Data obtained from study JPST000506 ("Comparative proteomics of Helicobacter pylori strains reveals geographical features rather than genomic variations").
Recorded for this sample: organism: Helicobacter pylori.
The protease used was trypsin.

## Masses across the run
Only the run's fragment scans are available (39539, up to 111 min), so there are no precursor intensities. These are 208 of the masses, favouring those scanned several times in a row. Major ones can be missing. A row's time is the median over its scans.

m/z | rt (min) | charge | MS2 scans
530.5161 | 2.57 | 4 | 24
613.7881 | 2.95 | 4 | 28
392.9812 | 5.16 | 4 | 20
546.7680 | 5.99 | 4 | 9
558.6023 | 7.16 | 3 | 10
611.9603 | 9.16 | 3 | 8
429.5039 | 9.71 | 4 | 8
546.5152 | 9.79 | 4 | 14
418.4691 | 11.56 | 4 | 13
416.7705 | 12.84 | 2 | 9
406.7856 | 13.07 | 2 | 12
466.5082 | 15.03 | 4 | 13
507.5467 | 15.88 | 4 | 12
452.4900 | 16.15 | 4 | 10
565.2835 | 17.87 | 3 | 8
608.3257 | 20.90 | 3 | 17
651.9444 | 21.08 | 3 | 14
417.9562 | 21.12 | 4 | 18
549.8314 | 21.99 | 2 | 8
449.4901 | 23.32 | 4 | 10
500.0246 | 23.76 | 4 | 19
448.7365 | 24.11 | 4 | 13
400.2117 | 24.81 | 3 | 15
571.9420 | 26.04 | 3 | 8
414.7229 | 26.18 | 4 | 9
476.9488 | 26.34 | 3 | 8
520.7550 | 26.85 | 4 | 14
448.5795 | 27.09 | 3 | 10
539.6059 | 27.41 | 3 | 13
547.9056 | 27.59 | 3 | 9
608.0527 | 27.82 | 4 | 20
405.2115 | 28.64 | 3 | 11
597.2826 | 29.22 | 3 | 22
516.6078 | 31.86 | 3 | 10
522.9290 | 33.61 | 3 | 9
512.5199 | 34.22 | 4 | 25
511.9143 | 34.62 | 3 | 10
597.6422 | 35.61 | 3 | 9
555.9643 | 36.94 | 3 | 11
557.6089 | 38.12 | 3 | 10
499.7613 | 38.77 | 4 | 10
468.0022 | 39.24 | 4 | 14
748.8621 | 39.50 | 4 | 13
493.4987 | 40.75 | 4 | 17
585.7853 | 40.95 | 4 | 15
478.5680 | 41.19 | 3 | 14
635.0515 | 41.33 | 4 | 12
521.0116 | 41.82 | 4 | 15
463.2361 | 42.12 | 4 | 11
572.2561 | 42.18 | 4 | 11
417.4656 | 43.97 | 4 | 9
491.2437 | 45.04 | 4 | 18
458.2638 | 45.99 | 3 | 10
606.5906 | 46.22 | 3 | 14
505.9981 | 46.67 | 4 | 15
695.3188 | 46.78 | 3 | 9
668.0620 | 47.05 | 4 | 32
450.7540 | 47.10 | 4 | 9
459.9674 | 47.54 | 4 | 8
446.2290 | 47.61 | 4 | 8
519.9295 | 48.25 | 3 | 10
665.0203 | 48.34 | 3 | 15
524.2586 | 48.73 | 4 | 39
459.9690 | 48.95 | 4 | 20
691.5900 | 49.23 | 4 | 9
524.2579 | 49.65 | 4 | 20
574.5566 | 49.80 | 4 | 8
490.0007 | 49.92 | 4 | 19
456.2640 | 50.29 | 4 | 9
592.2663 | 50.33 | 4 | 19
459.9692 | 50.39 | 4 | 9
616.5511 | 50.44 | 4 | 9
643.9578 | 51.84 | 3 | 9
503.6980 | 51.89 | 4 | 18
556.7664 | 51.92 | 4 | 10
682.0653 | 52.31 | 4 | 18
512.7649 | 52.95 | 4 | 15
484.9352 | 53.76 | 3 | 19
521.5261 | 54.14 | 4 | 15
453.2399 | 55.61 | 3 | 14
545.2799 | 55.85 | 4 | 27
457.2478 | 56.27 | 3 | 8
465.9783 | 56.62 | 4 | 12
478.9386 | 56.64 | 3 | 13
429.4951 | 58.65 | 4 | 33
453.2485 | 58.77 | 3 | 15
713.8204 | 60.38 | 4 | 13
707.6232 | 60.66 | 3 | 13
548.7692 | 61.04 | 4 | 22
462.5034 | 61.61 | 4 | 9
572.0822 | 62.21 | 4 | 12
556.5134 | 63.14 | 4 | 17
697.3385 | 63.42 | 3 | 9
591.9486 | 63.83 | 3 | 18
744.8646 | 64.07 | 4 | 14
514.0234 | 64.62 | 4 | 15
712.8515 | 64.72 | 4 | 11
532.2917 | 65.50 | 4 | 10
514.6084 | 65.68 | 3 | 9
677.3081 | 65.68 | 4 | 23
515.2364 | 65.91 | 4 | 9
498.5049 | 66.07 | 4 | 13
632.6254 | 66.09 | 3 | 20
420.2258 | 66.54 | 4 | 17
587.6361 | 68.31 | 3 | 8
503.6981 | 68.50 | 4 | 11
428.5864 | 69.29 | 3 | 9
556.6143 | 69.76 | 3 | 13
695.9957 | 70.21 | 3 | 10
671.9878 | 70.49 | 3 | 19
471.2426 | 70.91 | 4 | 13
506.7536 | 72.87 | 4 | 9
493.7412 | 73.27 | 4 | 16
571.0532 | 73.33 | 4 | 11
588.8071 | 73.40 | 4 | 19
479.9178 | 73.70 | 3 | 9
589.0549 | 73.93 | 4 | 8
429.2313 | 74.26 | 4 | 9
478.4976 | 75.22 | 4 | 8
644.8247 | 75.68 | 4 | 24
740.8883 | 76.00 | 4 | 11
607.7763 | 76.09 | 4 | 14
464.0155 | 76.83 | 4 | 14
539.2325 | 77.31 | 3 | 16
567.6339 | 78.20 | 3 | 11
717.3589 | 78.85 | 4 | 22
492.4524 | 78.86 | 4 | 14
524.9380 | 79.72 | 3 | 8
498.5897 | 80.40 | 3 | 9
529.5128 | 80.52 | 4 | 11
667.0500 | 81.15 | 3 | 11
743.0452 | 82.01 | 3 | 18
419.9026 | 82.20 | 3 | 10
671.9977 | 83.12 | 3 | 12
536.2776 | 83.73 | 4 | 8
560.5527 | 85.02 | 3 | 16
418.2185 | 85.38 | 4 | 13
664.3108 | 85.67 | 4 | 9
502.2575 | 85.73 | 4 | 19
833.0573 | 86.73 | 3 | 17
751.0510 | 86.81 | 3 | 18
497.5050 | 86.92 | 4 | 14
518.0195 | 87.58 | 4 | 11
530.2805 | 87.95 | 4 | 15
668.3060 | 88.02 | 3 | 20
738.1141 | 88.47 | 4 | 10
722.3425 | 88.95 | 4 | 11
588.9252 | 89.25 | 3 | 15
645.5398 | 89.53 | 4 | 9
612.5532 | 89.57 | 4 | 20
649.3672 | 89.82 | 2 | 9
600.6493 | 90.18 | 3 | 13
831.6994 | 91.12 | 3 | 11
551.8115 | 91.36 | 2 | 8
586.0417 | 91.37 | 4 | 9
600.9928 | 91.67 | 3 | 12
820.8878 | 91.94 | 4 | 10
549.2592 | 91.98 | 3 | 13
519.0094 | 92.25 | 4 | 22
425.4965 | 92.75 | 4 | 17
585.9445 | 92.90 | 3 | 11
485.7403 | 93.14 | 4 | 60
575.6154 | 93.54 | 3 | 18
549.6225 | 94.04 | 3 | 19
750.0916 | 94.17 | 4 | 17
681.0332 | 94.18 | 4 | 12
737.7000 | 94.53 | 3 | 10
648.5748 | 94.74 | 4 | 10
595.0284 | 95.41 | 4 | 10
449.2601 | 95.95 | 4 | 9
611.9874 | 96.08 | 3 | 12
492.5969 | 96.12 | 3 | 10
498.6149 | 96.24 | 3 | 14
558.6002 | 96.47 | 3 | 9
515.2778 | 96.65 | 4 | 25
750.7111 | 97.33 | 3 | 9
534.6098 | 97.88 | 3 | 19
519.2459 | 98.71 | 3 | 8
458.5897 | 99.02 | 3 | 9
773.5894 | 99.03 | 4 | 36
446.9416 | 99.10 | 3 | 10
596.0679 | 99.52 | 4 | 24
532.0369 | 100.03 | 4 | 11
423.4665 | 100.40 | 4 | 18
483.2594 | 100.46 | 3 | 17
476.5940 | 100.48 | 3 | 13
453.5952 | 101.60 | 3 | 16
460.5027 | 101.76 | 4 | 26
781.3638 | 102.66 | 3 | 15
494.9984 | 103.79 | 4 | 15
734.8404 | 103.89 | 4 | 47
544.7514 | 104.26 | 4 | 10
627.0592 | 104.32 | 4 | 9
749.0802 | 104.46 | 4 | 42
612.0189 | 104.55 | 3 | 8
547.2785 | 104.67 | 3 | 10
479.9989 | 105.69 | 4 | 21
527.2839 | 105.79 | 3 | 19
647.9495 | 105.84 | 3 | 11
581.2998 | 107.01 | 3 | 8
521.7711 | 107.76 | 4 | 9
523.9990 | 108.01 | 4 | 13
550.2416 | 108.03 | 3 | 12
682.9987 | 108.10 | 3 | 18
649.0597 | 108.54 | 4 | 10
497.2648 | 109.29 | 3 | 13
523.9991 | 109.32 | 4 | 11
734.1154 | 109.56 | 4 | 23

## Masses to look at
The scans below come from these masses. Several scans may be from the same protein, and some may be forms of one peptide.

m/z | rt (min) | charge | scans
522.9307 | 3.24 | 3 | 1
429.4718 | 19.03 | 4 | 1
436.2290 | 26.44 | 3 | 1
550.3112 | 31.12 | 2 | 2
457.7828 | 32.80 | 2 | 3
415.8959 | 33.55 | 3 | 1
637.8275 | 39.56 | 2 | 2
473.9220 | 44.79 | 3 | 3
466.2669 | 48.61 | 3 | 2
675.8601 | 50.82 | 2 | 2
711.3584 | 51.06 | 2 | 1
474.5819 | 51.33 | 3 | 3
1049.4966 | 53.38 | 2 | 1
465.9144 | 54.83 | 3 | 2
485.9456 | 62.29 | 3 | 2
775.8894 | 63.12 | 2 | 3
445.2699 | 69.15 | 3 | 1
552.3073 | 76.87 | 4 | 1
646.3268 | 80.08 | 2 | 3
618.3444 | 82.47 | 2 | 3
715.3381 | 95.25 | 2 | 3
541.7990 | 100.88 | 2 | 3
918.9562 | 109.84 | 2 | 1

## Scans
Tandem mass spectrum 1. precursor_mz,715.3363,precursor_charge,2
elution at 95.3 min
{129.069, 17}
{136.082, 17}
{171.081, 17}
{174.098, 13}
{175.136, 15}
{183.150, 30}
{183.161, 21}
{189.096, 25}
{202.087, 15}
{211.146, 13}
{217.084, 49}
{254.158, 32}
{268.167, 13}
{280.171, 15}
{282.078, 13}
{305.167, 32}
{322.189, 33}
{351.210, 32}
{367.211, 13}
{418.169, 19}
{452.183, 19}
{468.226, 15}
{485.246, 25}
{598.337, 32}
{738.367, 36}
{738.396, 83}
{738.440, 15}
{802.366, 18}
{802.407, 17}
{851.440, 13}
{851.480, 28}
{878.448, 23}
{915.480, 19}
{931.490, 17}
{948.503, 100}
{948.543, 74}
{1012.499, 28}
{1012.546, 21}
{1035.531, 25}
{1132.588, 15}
Marked peaks:
- y2 +FR, 322.189
- y3 +Y, 485.246
- y4 +L, 598.337
- y6 +GM(+15.99), 802.407
- y7 +I, 915.480
- y8 +P, 1012.546
- b2 +TD, 217.084
- b4 +NS, 418.169
- y2-17, 305.167
- y3-17, 468.226
- y6-64, 738.396
- y7-64, 851.480
- y8-64, 948.543
- internal PIG, 268.167
Leading candidate: TDNSPIGM(+15.99)LYFR
Match confidence: 99%
Next best: n/a

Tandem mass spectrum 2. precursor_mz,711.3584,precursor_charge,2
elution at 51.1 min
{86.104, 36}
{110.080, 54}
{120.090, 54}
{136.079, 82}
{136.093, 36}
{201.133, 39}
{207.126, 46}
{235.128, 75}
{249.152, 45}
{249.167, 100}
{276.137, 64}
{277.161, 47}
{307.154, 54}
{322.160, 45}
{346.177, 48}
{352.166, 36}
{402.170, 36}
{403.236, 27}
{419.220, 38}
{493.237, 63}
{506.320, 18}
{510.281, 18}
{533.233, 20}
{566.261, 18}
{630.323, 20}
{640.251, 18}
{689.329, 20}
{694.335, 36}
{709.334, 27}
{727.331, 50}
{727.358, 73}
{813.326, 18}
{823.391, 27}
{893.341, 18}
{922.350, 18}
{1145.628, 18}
Marked peaks:
- y2 +C(+57.02)K, 307.154
- y4 +SV, 493.237
- y5 +H, 630.323
- y6 +P, 727.358
- y10, 1145.628
- b2 +YL, 277.161
- y6-18, 709.334
- y7-17, 823.391
- b3-18, 346.177
- a2, 249.167
- internal PHS, 322.160
- Imm-Y, 136.079
Leading candidate: YLSAFLPHSVC(+57.02)K
Match confidence: 90%
Next best: n/a

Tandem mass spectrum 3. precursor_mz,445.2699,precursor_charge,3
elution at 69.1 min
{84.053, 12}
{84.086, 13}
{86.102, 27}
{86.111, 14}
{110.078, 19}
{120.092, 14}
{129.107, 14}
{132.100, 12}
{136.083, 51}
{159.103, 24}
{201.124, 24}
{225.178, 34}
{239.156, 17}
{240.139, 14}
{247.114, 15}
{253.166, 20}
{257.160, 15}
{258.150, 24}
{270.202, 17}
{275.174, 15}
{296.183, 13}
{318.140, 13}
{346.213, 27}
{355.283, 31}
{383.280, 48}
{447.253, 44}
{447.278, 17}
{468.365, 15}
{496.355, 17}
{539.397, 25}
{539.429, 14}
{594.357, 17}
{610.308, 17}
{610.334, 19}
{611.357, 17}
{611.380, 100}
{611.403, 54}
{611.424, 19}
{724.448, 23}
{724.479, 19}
Marked peaks:
- y2 +QK, 275.174
- y3 +A, 346.213
- y4 +T, 447.253
- y5 +Y, 610.308
- b2 +RL, 270.202
- b3 +L, 383.280
- b4 +L, 496.355
- b5 +D, 611.380
- b6 +L, 724.479
- b10^2, 594.357
- y2-18, 257.160
- y2-17, 258.150
- b2-17, 253.166
- a3, 355.283
- a4, 468.365
Leading candidate: RLLLDLYTAQK
Match confidence: 99%
Next best: n/a

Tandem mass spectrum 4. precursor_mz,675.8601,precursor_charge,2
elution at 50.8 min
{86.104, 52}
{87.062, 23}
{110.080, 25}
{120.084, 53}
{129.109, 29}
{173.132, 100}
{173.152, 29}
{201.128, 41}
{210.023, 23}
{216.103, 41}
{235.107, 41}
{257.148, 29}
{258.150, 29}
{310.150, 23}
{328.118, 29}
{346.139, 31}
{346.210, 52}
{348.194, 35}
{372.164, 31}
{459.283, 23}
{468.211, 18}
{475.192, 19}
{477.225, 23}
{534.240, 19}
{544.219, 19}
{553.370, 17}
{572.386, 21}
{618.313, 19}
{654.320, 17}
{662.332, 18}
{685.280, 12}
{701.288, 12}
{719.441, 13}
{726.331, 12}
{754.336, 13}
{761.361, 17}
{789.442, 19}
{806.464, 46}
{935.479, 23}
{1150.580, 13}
Marked peaks:
- y3 +AQK, 346.210
- y4 +L, 459.283
- y5 +I, 572.386
- y6 +F, 719.441
- y7 +S, 806.464
- y8 +E, 935.479
- y10 +SQ, 1150.580
- b2 +SL, 201.128
- y2-17, 258.150
- y7-17, 789.442
- b7-18, 761.361
- a2, 173.132
- internal SFI, 348.194
- internal ESFI, 477.225
Leading candidate: SLSQESFILAQK
Match confidence: 99%
Next best: n/a

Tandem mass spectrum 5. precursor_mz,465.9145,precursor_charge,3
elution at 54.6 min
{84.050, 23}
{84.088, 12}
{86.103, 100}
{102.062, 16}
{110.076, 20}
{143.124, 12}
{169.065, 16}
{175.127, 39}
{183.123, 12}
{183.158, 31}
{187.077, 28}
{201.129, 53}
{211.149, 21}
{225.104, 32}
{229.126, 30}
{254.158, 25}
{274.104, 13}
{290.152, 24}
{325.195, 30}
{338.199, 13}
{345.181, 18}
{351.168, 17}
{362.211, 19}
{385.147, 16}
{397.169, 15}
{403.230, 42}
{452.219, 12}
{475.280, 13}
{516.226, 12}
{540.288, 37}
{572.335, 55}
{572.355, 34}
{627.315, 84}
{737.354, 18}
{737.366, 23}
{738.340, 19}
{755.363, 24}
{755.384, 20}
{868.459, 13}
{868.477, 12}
Marked peaks:
- y2 +DR, 290.152
- y3 +I, 403.230
- y4 +H, 540.288
- y5 +S, 627.315
- y6 +Q, 755.384
- y7 +L, 868.459
- b2 +EG, 187.077
- y6-18, 737.366
- y6-17, 738.340
- b2-18, 169.065
- b4-18, 397.169
Leading candidate: EGLDLLQSHIDR
Match confidence: 99%
Next best: n/a

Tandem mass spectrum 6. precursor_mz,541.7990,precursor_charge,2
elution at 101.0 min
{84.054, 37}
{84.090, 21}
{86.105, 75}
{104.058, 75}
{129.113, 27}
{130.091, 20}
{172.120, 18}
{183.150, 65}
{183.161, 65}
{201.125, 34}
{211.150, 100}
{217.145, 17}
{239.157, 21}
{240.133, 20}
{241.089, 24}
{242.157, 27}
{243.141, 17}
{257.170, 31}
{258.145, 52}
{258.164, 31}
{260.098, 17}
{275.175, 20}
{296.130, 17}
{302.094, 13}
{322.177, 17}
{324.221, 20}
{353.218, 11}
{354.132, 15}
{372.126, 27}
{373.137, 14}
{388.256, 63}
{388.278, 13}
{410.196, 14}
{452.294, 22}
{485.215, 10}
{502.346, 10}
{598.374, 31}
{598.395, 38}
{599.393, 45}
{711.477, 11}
Marked peaks:
- y2 +QK, 275.175
- y3 +I, 388.256
- y5 +PI, 598.395
- y6 +L, 711.477
- b2 +(-17.03)-QE, 241.089
- b3 +M, 372.126
- b4 +L, 485.215
- y1-17, 130.091
- y2-17, 258.145
- internal PIIQ, 452.294
Leading candidate: (-17.03)-QEMLPIIQK
Match confidence: 99%
Next best: n/a

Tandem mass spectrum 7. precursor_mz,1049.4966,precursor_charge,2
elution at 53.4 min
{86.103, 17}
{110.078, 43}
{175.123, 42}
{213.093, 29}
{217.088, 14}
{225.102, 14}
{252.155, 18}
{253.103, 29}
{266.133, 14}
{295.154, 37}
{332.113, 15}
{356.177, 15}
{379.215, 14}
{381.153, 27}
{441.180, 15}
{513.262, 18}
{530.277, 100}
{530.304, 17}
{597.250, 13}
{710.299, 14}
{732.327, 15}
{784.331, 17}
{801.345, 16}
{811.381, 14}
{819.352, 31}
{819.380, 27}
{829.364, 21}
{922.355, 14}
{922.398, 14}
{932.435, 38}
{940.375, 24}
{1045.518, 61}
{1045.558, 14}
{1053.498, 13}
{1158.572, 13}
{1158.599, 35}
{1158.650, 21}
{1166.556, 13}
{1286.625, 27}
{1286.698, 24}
Marked peaks:
- y1 +R, 175.123
- y4 +AFH, 530.277
- y6 +SD, 732.327
- y7 +S, 819.380
- y8 +L, 932.435
- y9 +L, 1045.558
- y10 +I, 1158.650
- y11 +Q, 1286.698
- b8, 940.375
- b9 +I, 1053.498
- b10 +L, 1166.556
- y2-17, 295.154
- y4-17, 513.262
- y7-18, 801.345
- b2-18, 213.093
- b8-18, 922.398
- b15-18^2, 811.381
- internal SE, 217.088
- internal SED, 332.113
- internal AFH, 356.177
- internal HQI, 379.215
- internal DHQ, 381.153
Leading candidate: ETLSEDHQILLSSDAFHR
Match confidence: 90%
Next best: n/a

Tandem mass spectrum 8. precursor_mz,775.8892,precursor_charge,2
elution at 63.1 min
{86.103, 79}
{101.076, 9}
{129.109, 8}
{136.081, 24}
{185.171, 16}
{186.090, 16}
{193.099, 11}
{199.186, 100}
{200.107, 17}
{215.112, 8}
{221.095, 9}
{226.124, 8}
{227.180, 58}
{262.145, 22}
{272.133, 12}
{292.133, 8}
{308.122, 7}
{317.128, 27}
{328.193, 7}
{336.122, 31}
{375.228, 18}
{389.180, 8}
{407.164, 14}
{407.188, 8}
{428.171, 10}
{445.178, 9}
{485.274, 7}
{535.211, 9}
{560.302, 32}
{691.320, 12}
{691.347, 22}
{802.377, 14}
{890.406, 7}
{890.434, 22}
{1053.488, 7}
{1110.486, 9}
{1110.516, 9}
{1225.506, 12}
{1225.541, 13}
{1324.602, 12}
Marked peaks:
- y2 +DK, 262.145
- y3 +I, 375.228
- y5 +GQ, 560.302
- y6 +M, 691.347
- y8 +AQ, 890.434
- y9 +Y, 1053.488
- y10 +G, 1110.516
- y11 +D, 1225.541
- y12 +V, 1324.602
- b2 +IL, 227.180
- y4-18, 485.274
- y7-17, 802.377
- a2, 199.186
- internal GQ, 186.090
- internal GY-28, 193.099
- internal GY, 221.095
- internal GYA, 292.133
- internal QMG, 317.128
- internal DGY, 336.122
- internal QMGQ, 445.178
Leading candidate: ILVDGYAQMGQIDK
Match confidence: 99%
Next best: n/a

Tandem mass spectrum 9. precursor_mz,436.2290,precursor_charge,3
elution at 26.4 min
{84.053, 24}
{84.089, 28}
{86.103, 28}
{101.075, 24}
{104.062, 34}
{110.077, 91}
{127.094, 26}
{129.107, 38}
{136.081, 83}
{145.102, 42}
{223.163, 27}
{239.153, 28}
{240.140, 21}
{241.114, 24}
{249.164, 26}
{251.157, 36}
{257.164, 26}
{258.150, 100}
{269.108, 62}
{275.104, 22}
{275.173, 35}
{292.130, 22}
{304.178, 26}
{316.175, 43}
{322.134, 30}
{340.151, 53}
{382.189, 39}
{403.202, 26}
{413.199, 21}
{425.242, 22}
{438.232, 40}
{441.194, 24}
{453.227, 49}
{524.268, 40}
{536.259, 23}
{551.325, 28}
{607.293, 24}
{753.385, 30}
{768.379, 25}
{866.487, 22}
Marked peaks:
- y2 +QK, 275.173
- y3 +Y, 438.232
- y4 +L, 551.325
- y7 +LAM, 866.487
- b4, 441.194
- y2-18, 257.164
- y2-17, 258.150
- a4, 413.199
- internal LAM, 316.175
- internal AMH, 340.151
- internal MHL, 382.189
- internal AMHL, 453.227
- internal MLYQ, 536.259
- Imm-Q, 101.075
Leading candidate: TAMHLAMLYQK
Match confidence: 99%
Next best: n/a

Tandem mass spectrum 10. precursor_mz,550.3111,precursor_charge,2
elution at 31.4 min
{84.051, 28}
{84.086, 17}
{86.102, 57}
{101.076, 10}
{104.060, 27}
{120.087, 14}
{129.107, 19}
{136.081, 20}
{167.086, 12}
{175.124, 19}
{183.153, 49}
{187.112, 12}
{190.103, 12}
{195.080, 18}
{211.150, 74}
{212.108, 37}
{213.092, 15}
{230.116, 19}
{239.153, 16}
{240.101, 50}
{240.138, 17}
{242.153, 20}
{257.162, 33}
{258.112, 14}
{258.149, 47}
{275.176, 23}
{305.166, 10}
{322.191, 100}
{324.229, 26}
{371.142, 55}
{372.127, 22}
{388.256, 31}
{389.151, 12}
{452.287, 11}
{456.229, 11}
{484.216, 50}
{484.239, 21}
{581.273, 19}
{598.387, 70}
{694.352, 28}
Compared with scan 6, the neutral mass is about 17.02 Da heavier. Recurring here: scan 6's y2, y3 and y5. Shifted by that mass: that scan's b2 to 258.112, b3 to 389.151.
Marked peaks:
- y2 +QK, 275.176
- y3 +I, 388.256
- y5 +PI, 598.387
- b2 +QE, 258.112
- b3 +M, 389.151
- y2-18, 257.162
- y2-17, 258.149
- b2-18, 240.101
- b3-18, 371.142
- b3-17, 372.127
- b4-18, 484.216
- b5-18, 581.273
- b6-18, 694.352
- a2, 230.116
- internal LPI, 324.229
- internal PIIQ, 452.287
Leading candidate: QEMLPIIQK
Match confidence: 99%
Next best: n/a

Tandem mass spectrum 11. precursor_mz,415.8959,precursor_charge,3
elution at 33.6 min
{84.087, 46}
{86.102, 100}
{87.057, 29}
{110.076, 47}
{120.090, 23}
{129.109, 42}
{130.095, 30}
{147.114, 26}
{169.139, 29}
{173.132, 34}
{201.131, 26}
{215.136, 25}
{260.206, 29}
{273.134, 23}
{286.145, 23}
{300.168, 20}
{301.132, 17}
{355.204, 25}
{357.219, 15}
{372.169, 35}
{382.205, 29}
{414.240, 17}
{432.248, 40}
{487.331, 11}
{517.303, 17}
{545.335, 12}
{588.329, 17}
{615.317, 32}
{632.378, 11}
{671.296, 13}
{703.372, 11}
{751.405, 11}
Marked peaks:
- y1 +K, 147.114
- y2 +I, 260.206
- y4 +GD, 432.248
- y5 +L, 545.335
- y6 +S, 632.378
- y7 +A, 703.372
- y3-18, 357.219
- y4-18, 414.240
- y6-17, 615.317
- internal LGD, 286.145
Leading candidate: EAAISAASLGDIK
Match confidence: 99%
Next best: n/a

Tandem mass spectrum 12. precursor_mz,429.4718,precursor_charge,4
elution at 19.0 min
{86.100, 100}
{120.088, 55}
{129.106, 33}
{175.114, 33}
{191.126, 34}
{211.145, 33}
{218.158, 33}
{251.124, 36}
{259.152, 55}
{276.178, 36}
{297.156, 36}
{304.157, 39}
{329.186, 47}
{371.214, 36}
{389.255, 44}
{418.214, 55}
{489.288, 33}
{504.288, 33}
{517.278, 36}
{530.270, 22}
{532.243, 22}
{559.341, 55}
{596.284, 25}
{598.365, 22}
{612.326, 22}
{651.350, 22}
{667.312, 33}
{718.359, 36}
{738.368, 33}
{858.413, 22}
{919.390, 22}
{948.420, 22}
Marked peaks:
- y1 +R, 175.114
- y3 +IT, 389.255
- y4 +D, 504.288
- y5 +F, 651.350
- y6 +S, 738.368
- b4, 418.214
- b5 +V, 517.278
- b5^2, 259.152
- b7 +SN, 718.359
- b9-18, 858.413
- a2, 276.178
- a5, 489.288
Leading candidate: RFGGVSNASTSFDITR
Match confidence: 50%
Next best: RFGGVSNASTSFDLTR (prob. 50%)
I/L variants: identical fragment masses.

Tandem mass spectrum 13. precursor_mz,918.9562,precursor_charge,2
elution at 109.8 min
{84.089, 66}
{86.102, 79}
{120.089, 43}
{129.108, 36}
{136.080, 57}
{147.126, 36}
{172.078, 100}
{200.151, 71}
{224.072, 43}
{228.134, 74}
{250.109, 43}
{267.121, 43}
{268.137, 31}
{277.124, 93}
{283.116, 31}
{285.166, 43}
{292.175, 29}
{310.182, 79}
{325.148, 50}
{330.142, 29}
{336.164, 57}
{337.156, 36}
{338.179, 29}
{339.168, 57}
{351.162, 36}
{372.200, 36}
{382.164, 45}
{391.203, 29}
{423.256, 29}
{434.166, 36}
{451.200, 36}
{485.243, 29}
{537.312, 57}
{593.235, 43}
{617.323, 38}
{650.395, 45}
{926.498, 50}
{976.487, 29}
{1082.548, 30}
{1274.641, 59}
Marked peaks:
- y2 +YK, 310.182
- y3 +L, 423.256
- y4 +N, 537.312
- y5 +L, 650.395
- y7 +FE, 926.498
- y9 +GV, 1082.548
- b2 +GN, 172.078
- b3 +I, 285.166
- b3-17, 268.137
- b4-17, 382.164
- internal NLY, 391.203
- Imm-Y, 136.080
Leading candidate: GNINNQNGVFELNLYK
Match confidence: 99%
Next best: n/a

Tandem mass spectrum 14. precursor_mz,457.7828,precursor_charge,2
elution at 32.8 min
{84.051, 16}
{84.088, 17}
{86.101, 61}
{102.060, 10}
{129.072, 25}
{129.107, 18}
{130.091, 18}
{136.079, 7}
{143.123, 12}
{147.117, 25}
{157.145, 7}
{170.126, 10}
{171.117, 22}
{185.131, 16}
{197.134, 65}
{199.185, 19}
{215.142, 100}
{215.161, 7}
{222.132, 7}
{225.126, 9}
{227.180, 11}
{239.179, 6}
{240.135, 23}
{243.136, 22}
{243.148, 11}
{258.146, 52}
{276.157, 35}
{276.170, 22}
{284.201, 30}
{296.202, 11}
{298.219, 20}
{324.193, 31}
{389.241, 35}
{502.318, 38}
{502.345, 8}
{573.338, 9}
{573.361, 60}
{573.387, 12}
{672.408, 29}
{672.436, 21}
Marked peaks:
- y1 +K, 147.117
- y2 +E, 276.157
- y3 +L, 389.241
- y4 +L, 502.318
- y5 +A, 573.361
- y6 +V, 672.436
- b2 +EI, 243.136
- y1-17, 130.091
- y2-18, 258.146
- y4-17^2, 243.148
- b2-18, 225.126
- b3-18, 324.193
- a2, 215.142
- internal VA, 171.117
- internal AL, 185.131
- internal LL-28, 199.185
- internal LL, 227.180
- internal IVA, 284.201
- internal ALL, 298.219
Leading candidate: EIVALLEK
Match confidence: 99%
Next best: n/a

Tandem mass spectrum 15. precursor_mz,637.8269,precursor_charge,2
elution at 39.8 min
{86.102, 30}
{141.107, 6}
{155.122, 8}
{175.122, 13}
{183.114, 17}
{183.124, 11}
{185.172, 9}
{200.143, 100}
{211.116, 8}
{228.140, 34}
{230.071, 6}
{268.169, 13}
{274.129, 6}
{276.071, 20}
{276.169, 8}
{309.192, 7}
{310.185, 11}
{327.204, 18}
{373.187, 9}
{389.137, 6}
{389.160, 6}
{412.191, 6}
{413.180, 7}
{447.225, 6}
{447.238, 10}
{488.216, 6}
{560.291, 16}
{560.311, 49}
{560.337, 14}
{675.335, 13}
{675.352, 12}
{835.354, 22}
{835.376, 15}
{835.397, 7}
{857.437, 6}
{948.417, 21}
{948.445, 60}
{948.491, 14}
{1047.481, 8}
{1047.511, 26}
Marked peaks:
- y1 +R, 175.122
- y2 +T, 276.169
- y4 +GN, 447.225
- y5 +I, 560.311
- y6 +D, 675.335
- y7 +C(+57.02), 835.376
- y8 +L, 948.445
- y9 +V, 1047.511
- b2 +NL, 228.140
- b3 +V, 327.204
- y3-17, 373.187
- b2-17, 211.116
- b3-18, 309.192
- b3-17, 310.185
- a2, 200.143
- internal VLC(+57.02)D, 488.216
Leading candidate: NLVLC(+57.02)DIGNTR
Match confidence: 99%
Next best: n/a

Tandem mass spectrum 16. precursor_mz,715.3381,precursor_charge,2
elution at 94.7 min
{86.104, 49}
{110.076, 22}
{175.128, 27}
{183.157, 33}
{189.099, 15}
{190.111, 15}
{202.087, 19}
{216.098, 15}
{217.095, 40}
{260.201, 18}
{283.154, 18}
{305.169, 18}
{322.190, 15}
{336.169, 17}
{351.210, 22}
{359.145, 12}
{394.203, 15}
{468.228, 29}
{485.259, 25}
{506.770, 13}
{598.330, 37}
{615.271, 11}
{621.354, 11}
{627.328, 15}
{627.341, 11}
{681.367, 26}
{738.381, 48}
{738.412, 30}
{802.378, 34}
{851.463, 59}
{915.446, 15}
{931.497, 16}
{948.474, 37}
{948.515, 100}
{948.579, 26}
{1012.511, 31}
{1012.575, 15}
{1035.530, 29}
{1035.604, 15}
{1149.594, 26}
Marked peaks:
- y2 +FR, 322.190
- y3 +Y, 485.259
- y4 +L, 598.330
- y6 +GM(+15.99), 802.378
- y7 +I, 915.446
- y8 +P, 1012.511
- y8^2, 506.770
- y2-17, 305.169
- y3-17, 468.228
- y5-64, 681.367
- y6-64, 738.381
- y7-64, 851.463
- y8-64, 948.515
- y10-64, 1149.594
Leading candidate: TDNSPIGM(+15.99)LYFR
Match confidence: 99%
Next best: n/a

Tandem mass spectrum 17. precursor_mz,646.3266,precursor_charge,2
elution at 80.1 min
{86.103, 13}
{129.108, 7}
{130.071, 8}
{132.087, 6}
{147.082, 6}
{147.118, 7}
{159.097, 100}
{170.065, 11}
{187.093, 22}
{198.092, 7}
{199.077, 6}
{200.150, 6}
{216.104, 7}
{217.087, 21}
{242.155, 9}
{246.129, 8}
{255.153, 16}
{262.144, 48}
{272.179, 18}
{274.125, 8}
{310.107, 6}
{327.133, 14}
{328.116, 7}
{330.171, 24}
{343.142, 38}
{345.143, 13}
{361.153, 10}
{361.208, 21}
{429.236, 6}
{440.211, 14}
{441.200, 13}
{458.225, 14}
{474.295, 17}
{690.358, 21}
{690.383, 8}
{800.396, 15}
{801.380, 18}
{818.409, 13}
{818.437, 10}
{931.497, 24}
Marked peaks:
- y1 +K, 147.118
- y2 +D, 262.144
- y3 +V, 361.208
- y4 +L, 474.295
- y6 +SE, 690.358
- y7 +Q, 818.437
- y8 +L, 931.497
- b3 +SSW, 361.153
- y7-18, 800.396
- y7-17, 801.380
- b3-18, 343.142
- a2, 147.082
- internal QSE-18, 327.133
- internal SEL, 330.171
- internal QSE, 345.143
- internal SELV, 429.236
- internal LQSE, 458.225
Leading candidate: SSWLQSELVDK
Match confidence: 99%
Next best: n/a

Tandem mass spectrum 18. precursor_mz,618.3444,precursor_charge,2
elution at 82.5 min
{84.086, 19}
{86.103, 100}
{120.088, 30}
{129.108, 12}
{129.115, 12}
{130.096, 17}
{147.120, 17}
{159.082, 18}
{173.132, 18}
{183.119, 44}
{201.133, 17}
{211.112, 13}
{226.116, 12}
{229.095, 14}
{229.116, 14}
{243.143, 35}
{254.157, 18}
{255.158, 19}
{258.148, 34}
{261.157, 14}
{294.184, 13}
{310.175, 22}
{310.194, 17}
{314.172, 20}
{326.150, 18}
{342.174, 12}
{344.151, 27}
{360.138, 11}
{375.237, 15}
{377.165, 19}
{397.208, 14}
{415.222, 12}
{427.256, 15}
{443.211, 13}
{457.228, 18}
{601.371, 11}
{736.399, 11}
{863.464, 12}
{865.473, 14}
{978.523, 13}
Marked peaks:
- y2 +YK, 310.175
- y6, 736.399
- y7 +E, 865.473
- y8 +I, 978.523
- b2 +TG, 159.082
- b3 +V, 258.148
Leading candidate: TGVIEVDVLYK
Match confidence: 90%
Next best: n/a

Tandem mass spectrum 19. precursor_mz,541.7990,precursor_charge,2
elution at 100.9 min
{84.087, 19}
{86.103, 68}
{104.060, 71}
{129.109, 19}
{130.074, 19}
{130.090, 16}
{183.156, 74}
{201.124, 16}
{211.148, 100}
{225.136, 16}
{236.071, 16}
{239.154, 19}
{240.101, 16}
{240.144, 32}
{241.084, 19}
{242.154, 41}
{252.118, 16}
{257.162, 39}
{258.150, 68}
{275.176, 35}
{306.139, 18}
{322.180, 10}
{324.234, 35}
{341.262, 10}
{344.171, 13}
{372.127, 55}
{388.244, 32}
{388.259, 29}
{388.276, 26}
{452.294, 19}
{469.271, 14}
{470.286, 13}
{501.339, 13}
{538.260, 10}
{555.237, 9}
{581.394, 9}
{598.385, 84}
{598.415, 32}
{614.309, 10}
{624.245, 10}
The same precursor as scan 6 and at about the same time. Shared peaks include that scan's b2, b3, y2, y3 and y5.
Marked peaks:
- y2 +QK, 275.176
- y3 +I, 388.259
- y4 +I, 501.339
- y5 +P, 598.385
- b2 +(-17.03)-QE, 241.084
- b3 +M, 372.127
- y1-17, 130.090
- y2-18, 257.162
- y2-17, 258.150
- y5-17, 581.394
- internal LPI, 324.234
- internal PIIQ, 452.294
Leading candidate: (-17.03)-QEMLPIIQK
Match confidence: 99%
Next best: n/a

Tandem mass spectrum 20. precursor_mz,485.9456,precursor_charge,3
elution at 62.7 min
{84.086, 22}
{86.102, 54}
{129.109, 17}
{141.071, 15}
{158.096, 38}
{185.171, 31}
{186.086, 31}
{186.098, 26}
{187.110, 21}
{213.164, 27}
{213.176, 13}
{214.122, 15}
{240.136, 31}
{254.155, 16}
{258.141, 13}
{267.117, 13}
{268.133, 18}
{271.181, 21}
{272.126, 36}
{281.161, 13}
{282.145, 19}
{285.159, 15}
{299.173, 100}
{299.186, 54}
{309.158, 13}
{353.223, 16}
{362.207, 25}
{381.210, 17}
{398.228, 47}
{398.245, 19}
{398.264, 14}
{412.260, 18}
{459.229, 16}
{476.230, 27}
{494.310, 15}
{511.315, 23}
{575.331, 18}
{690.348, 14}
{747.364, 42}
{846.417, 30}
Marked peaks:
- y3 +SQK, 362.207
- y4 +N, 476.230
- y5 +V, 575.331
- y6 +D, 690.348
- y7 +G, 747.364
- y8 +V, 846.417
- b2 +NA, 186.086
- b3 +I, 299.173
- b4 +V, 398.245
- b5 +L, 511.315
- y2-17, 258.141
- y4-17, 459.229
- b3-18, 281.161
- b3-17, 282.145
- b4-17, 381.210
- b5-17, 494.310
- a2, 158.096
- a3, 271.181
- internal IV, 213.164
- internal VN, 214.122
- internal VGD, 272.126
Leading candidate: NAIVLVVGDVNSQK
Match confidence: 99%
Next best: n/a

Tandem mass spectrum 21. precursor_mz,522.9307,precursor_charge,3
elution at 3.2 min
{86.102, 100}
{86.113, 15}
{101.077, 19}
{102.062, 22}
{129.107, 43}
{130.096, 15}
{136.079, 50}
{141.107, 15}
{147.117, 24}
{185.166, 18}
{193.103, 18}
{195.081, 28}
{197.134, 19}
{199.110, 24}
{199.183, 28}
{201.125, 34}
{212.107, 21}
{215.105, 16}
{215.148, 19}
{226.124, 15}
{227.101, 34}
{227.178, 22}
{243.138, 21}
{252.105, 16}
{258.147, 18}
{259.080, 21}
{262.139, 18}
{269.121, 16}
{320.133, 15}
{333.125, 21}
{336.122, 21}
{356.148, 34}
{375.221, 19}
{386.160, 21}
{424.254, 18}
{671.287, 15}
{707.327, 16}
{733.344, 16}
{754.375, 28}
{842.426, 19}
Compared with scan 8, the neutral mass is about 16.01 Da heavier. The peaks in common include that scan's b2, y2 and y3.
Marked peaks:
- y1 +K, 147.117
- y2 +D, 262.139
- y3 +I, 375.221
- y6 +M(+15.99)GQ, 707.327
- b2 +IL, 227.178
- y4-18^2, 243.138
- b8-18, 842.426
- a2, 199.183
Leading candidate: ILVDGYAQM(+15.99)GQIDK
Match confidence: 90%
Next best: n/a

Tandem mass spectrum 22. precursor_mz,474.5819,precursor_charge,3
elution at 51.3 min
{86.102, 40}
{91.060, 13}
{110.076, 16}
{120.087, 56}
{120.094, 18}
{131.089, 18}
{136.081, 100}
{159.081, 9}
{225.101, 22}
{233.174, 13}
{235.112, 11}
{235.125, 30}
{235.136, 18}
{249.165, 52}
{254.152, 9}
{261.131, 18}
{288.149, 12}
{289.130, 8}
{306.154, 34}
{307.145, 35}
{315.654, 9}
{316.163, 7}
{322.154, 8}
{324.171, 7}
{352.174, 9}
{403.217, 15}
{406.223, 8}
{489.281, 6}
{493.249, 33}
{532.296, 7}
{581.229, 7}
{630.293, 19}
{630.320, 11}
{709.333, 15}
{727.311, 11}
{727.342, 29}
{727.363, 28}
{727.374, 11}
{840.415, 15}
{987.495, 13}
Same neutral mass as scan 2, in a different charge state and at about the same time. Recurring here: that scan's y2, y4 and y6.
Marked peaks:
- y2 +C(+57.02)K, 307.145
- y3 +V, 406.223
- y4 +S, 493.249
- y5 +H, 630.293
- y5^2, 315.654
- y6 +P, 727.363
- y7 +L, 840.415
- y8 +F, 987.495
- y2-18, 289.130
- y6-18, 709.333
- a1, 136.081
- a2, 249.165
- internal HS, 225.101
- internal HSV-18, 306.154
- internal PHS, 322.154
- internal HSV, 324.171
Leading candidate: YLSAFLPHSVC(+57.02)K
Match confidence: 99%
Next best: n/a

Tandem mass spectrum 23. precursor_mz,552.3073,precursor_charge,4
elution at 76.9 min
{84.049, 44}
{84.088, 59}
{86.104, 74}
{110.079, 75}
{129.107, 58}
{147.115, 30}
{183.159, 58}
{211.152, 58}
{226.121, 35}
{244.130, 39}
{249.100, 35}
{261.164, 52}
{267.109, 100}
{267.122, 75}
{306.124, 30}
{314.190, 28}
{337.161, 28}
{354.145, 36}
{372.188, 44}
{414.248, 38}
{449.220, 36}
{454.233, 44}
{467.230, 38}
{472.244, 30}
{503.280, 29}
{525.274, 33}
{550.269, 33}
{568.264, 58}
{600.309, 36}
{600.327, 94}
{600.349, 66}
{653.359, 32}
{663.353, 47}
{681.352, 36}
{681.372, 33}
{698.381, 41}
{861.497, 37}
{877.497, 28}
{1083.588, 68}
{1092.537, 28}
Marked peaks:
- y1 +K, 147.115
- y2 +N, 261.164
- y4 +LE, 503.280
- y5 +P, 600.327
- b2 +HE, 267.109
- b3 +S, 354.145
- b4 +I, 467.230
- b5 +T, 568.264
- b6 +L, 681.352
- y2-17, 244.130
- y3-18, 372.188
- y6-18, 681.372
- y16-18^2, 861.497
- b2-18, 249.100
- b4-18, 449.220
- b5-18, 550.269
- b6-18, 663.353
- b8-17^2, 454.233
- a6, 653.359
Leading candidate: HESITLKN(+0.98)GLQVVSVPLENK
Match confidence: 55%
Next best: HESITLKNGLQVVSVPLENK at M+1 (prob. 30%); other (prob. 15%)
The extra dalton could be deamidation or an isotope peak.

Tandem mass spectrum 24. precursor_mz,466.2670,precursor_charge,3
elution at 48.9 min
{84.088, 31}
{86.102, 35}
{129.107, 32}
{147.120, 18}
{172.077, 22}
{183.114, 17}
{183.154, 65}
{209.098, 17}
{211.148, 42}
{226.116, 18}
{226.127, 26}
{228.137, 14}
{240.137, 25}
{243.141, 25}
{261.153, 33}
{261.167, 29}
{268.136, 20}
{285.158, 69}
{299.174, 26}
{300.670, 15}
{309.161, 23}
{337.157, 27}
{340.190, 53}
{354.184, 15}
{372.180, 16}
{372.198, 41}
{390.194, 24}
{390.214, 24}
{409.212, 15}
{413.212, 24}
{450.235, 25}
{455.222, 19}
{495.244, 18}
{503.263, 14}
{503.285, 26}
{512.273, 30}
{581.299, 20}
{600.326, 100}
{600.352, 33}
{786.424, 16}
Marked peaks:
- y2 +NK, 261.153
- y3 +E, 390.194
- y4 +L, 503.285
- y5 +P, 600.326
- y5^2, 300.670
- y7 +SV, 786.424
- b2 +NG, 172.077
- b3 +L, 285.158
- b4 +Q, 413.212
- b5 +V, 512.273
- y3-18, 372.180
- y4-18^2, 243.141
- b3-17, 268.136
- b5-17, 495.244
- internal GLQ, 299.174
- internal PLE, 340.190
Leading candidate: NGLQVVSVPLENK
Match confidence: 99%
Next best: n/a

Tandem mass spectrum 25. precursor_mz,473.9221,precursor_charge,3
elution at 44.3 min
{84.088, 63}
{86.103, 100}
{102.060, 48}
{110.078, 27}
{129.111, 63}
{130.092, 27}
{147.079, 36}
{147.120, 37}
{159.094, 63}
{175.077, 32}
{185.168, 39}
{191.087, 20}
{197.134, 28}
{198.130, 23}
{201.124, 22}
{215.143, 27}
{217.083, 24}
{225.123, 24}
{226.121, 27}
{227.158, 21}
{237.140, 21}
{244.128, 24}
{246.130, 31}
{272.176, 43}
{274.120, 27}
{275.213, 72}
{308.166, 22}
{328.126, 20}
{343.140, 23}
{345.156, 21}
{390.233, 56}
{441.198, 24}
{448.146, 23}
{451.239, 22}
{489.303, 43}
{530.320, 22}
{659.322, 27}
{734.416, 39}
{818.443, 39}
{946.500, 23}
Marked peaks:
- y2 +KK, 275.213
- y3 +D, 390.233
- y4 +V, 489.303
- y7 +SEL, 818.443
- y8 +Q, 946.500
- y9^2 +L, 530.320
- b2 +SS, 175.077
- b3-18, 343.140
- a2, 147.079
- Imm-W, 159.094
Leading candidate: SSWLQSELVDKK
Match confidence: 99%
Next best: n/a

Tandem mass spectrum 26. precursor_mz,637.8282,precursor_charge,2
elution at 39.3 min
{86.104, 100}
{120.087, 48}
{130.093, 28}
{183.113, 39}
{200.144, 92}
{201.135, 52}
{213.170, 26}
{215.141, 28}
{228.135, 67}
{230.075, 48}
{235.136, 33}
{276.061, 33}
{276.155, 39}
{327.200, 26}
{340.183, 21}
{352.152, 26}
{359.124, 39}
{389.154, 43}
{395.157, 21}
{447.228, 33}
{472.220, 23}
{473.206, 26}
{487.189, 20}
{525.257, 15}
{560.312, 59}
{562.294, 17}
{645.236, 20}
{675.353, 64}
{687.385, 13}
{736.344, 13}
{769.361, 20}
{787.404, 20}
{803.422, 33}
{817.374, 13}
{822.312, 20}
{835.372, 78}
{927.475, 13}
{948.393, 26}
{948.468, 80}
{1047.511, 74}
The same precursor as scan 15. Recurring here: that scan's b2, b3, y4, y5, y7 and y9.
Marked peaks:
- y4, 447.228
- y5 +I, 560.312
- y6 +D, 675.353
- y7 +C(+57.02), 835.372
- y8 +L, 948.468
- y9 +V, 1047.511
- b2 +NL, 228.135
- b3 +V, 327.200
- y7-18, 817.374
- a2, 200.144
- internal LC(+57.02)D, 389.154
Leading candidate: NLVLC(+57.02)DIGNTR
Match confidence: 99%
Next best: n/a

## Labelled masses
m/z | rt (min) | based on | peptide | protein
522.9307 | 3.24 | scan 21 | ILVDGYAQM(+15.99)GQIDK | ATP-dependent nuclease subunit B (A0AB37UZQ9)
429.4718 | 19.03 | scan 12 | RFGGVSNASTSFDITR (I or L uncertain) | pqqE
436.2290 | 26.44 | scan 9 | TAMHLAMLYQK | ATP-dependent nuclease subunit B (A0AB37UZQ9)
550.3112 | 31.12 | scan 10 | QEMLPIIQK | a variant or close relative of ATP-dependent nuclease subunit B (A0AB37UZQ9)
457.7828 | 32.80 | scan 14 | EIVALLEK | pqqE
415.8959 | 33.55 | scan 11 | EAAISAASLGDIK | ATP-dependent nuclease subunit B (A0AB37UZQ9)
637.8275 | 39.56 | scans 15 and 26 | NLVLC(+57.02)DIGNTR | coaX
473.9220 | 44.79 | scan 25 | SSWLQSELVDKK | pqqE
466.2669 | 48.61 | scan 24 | NGLQVVSVPLENK | pqqE
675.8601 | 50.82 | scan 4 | SLSQESFILAQK | Permease (A0A0N0RWT3)
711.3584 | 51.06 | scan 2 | YLSAFLPHSVC(+57.02)K | coaX
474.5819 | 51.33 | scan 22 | YLSAFLPHSVC(+57.02)K | coaX
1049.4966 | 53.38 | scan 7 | ETLSEDHQILLSSDAFHR | ATP-dependent nuclease subunit B (A0AB37UZQ9)
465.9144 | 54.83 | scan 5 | EGLDLLQSHIDR | ATP-dependent nuclease subunit B (A0AB37UZQ9)
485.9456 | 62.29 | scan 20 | NAIVLVVGDVNSQK | pqqE
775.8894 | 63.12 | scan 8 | ILVDGYAQMGQIDK | ATP-dependent nuclease subunit B (A0AB37UZQ9)
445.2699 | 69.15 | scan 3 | RLLLDLYTAQK | ATP-dependent nuclease subunit B (A0AB37UZQ9)
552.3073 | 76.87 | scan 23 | HESITLKN(+0.98)GLQVVSVPLENK (uncertain) | a variant or close relative of pqqE
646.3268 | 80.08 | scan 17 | SSWLQSELVDK | pqqE
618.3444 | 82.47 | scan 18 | TGVIEVDVLYK | pqqE
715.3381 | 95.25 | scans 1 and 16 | TDNSPIGM(+15.99)LYFR | pqqE
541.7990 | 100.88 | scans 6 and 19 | (-17.03)-QEMLPIIQK | a variant or close relative of ATP-dependent nuclease subunit B (A0AB37UZQ9)
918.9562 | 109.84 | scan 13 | GNINNQNGVFELNLYK | Permease (A0A0N0RWT3)

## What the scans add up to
- Scans 1, 12, 14, 16, 17, 18, 20, 23, 24 and 25: 9 peptides of Zinc protease PqqE (pqqE, O25656) or of its close relatives.
- Scans 2, 15, 22 and 26: 2 peptides of Type III pantothenate kinase (coaX, O25533). These scans cover residues 12-22 and 191-202 of its 223 residues.
- Scans 3, 5, 6, 7, 8, 9, 10, 11, 19 and 21: 7 peptides of ATP-dependent nuclease subunit B (EC547_04070, A0AB37UZQ9) or of its close relatives.
- Scans 4 and 13: 2 peptides of Permease (AM496_02950, A0A0N0RWT3). These scans cover residues 176-203 of its 345 residues.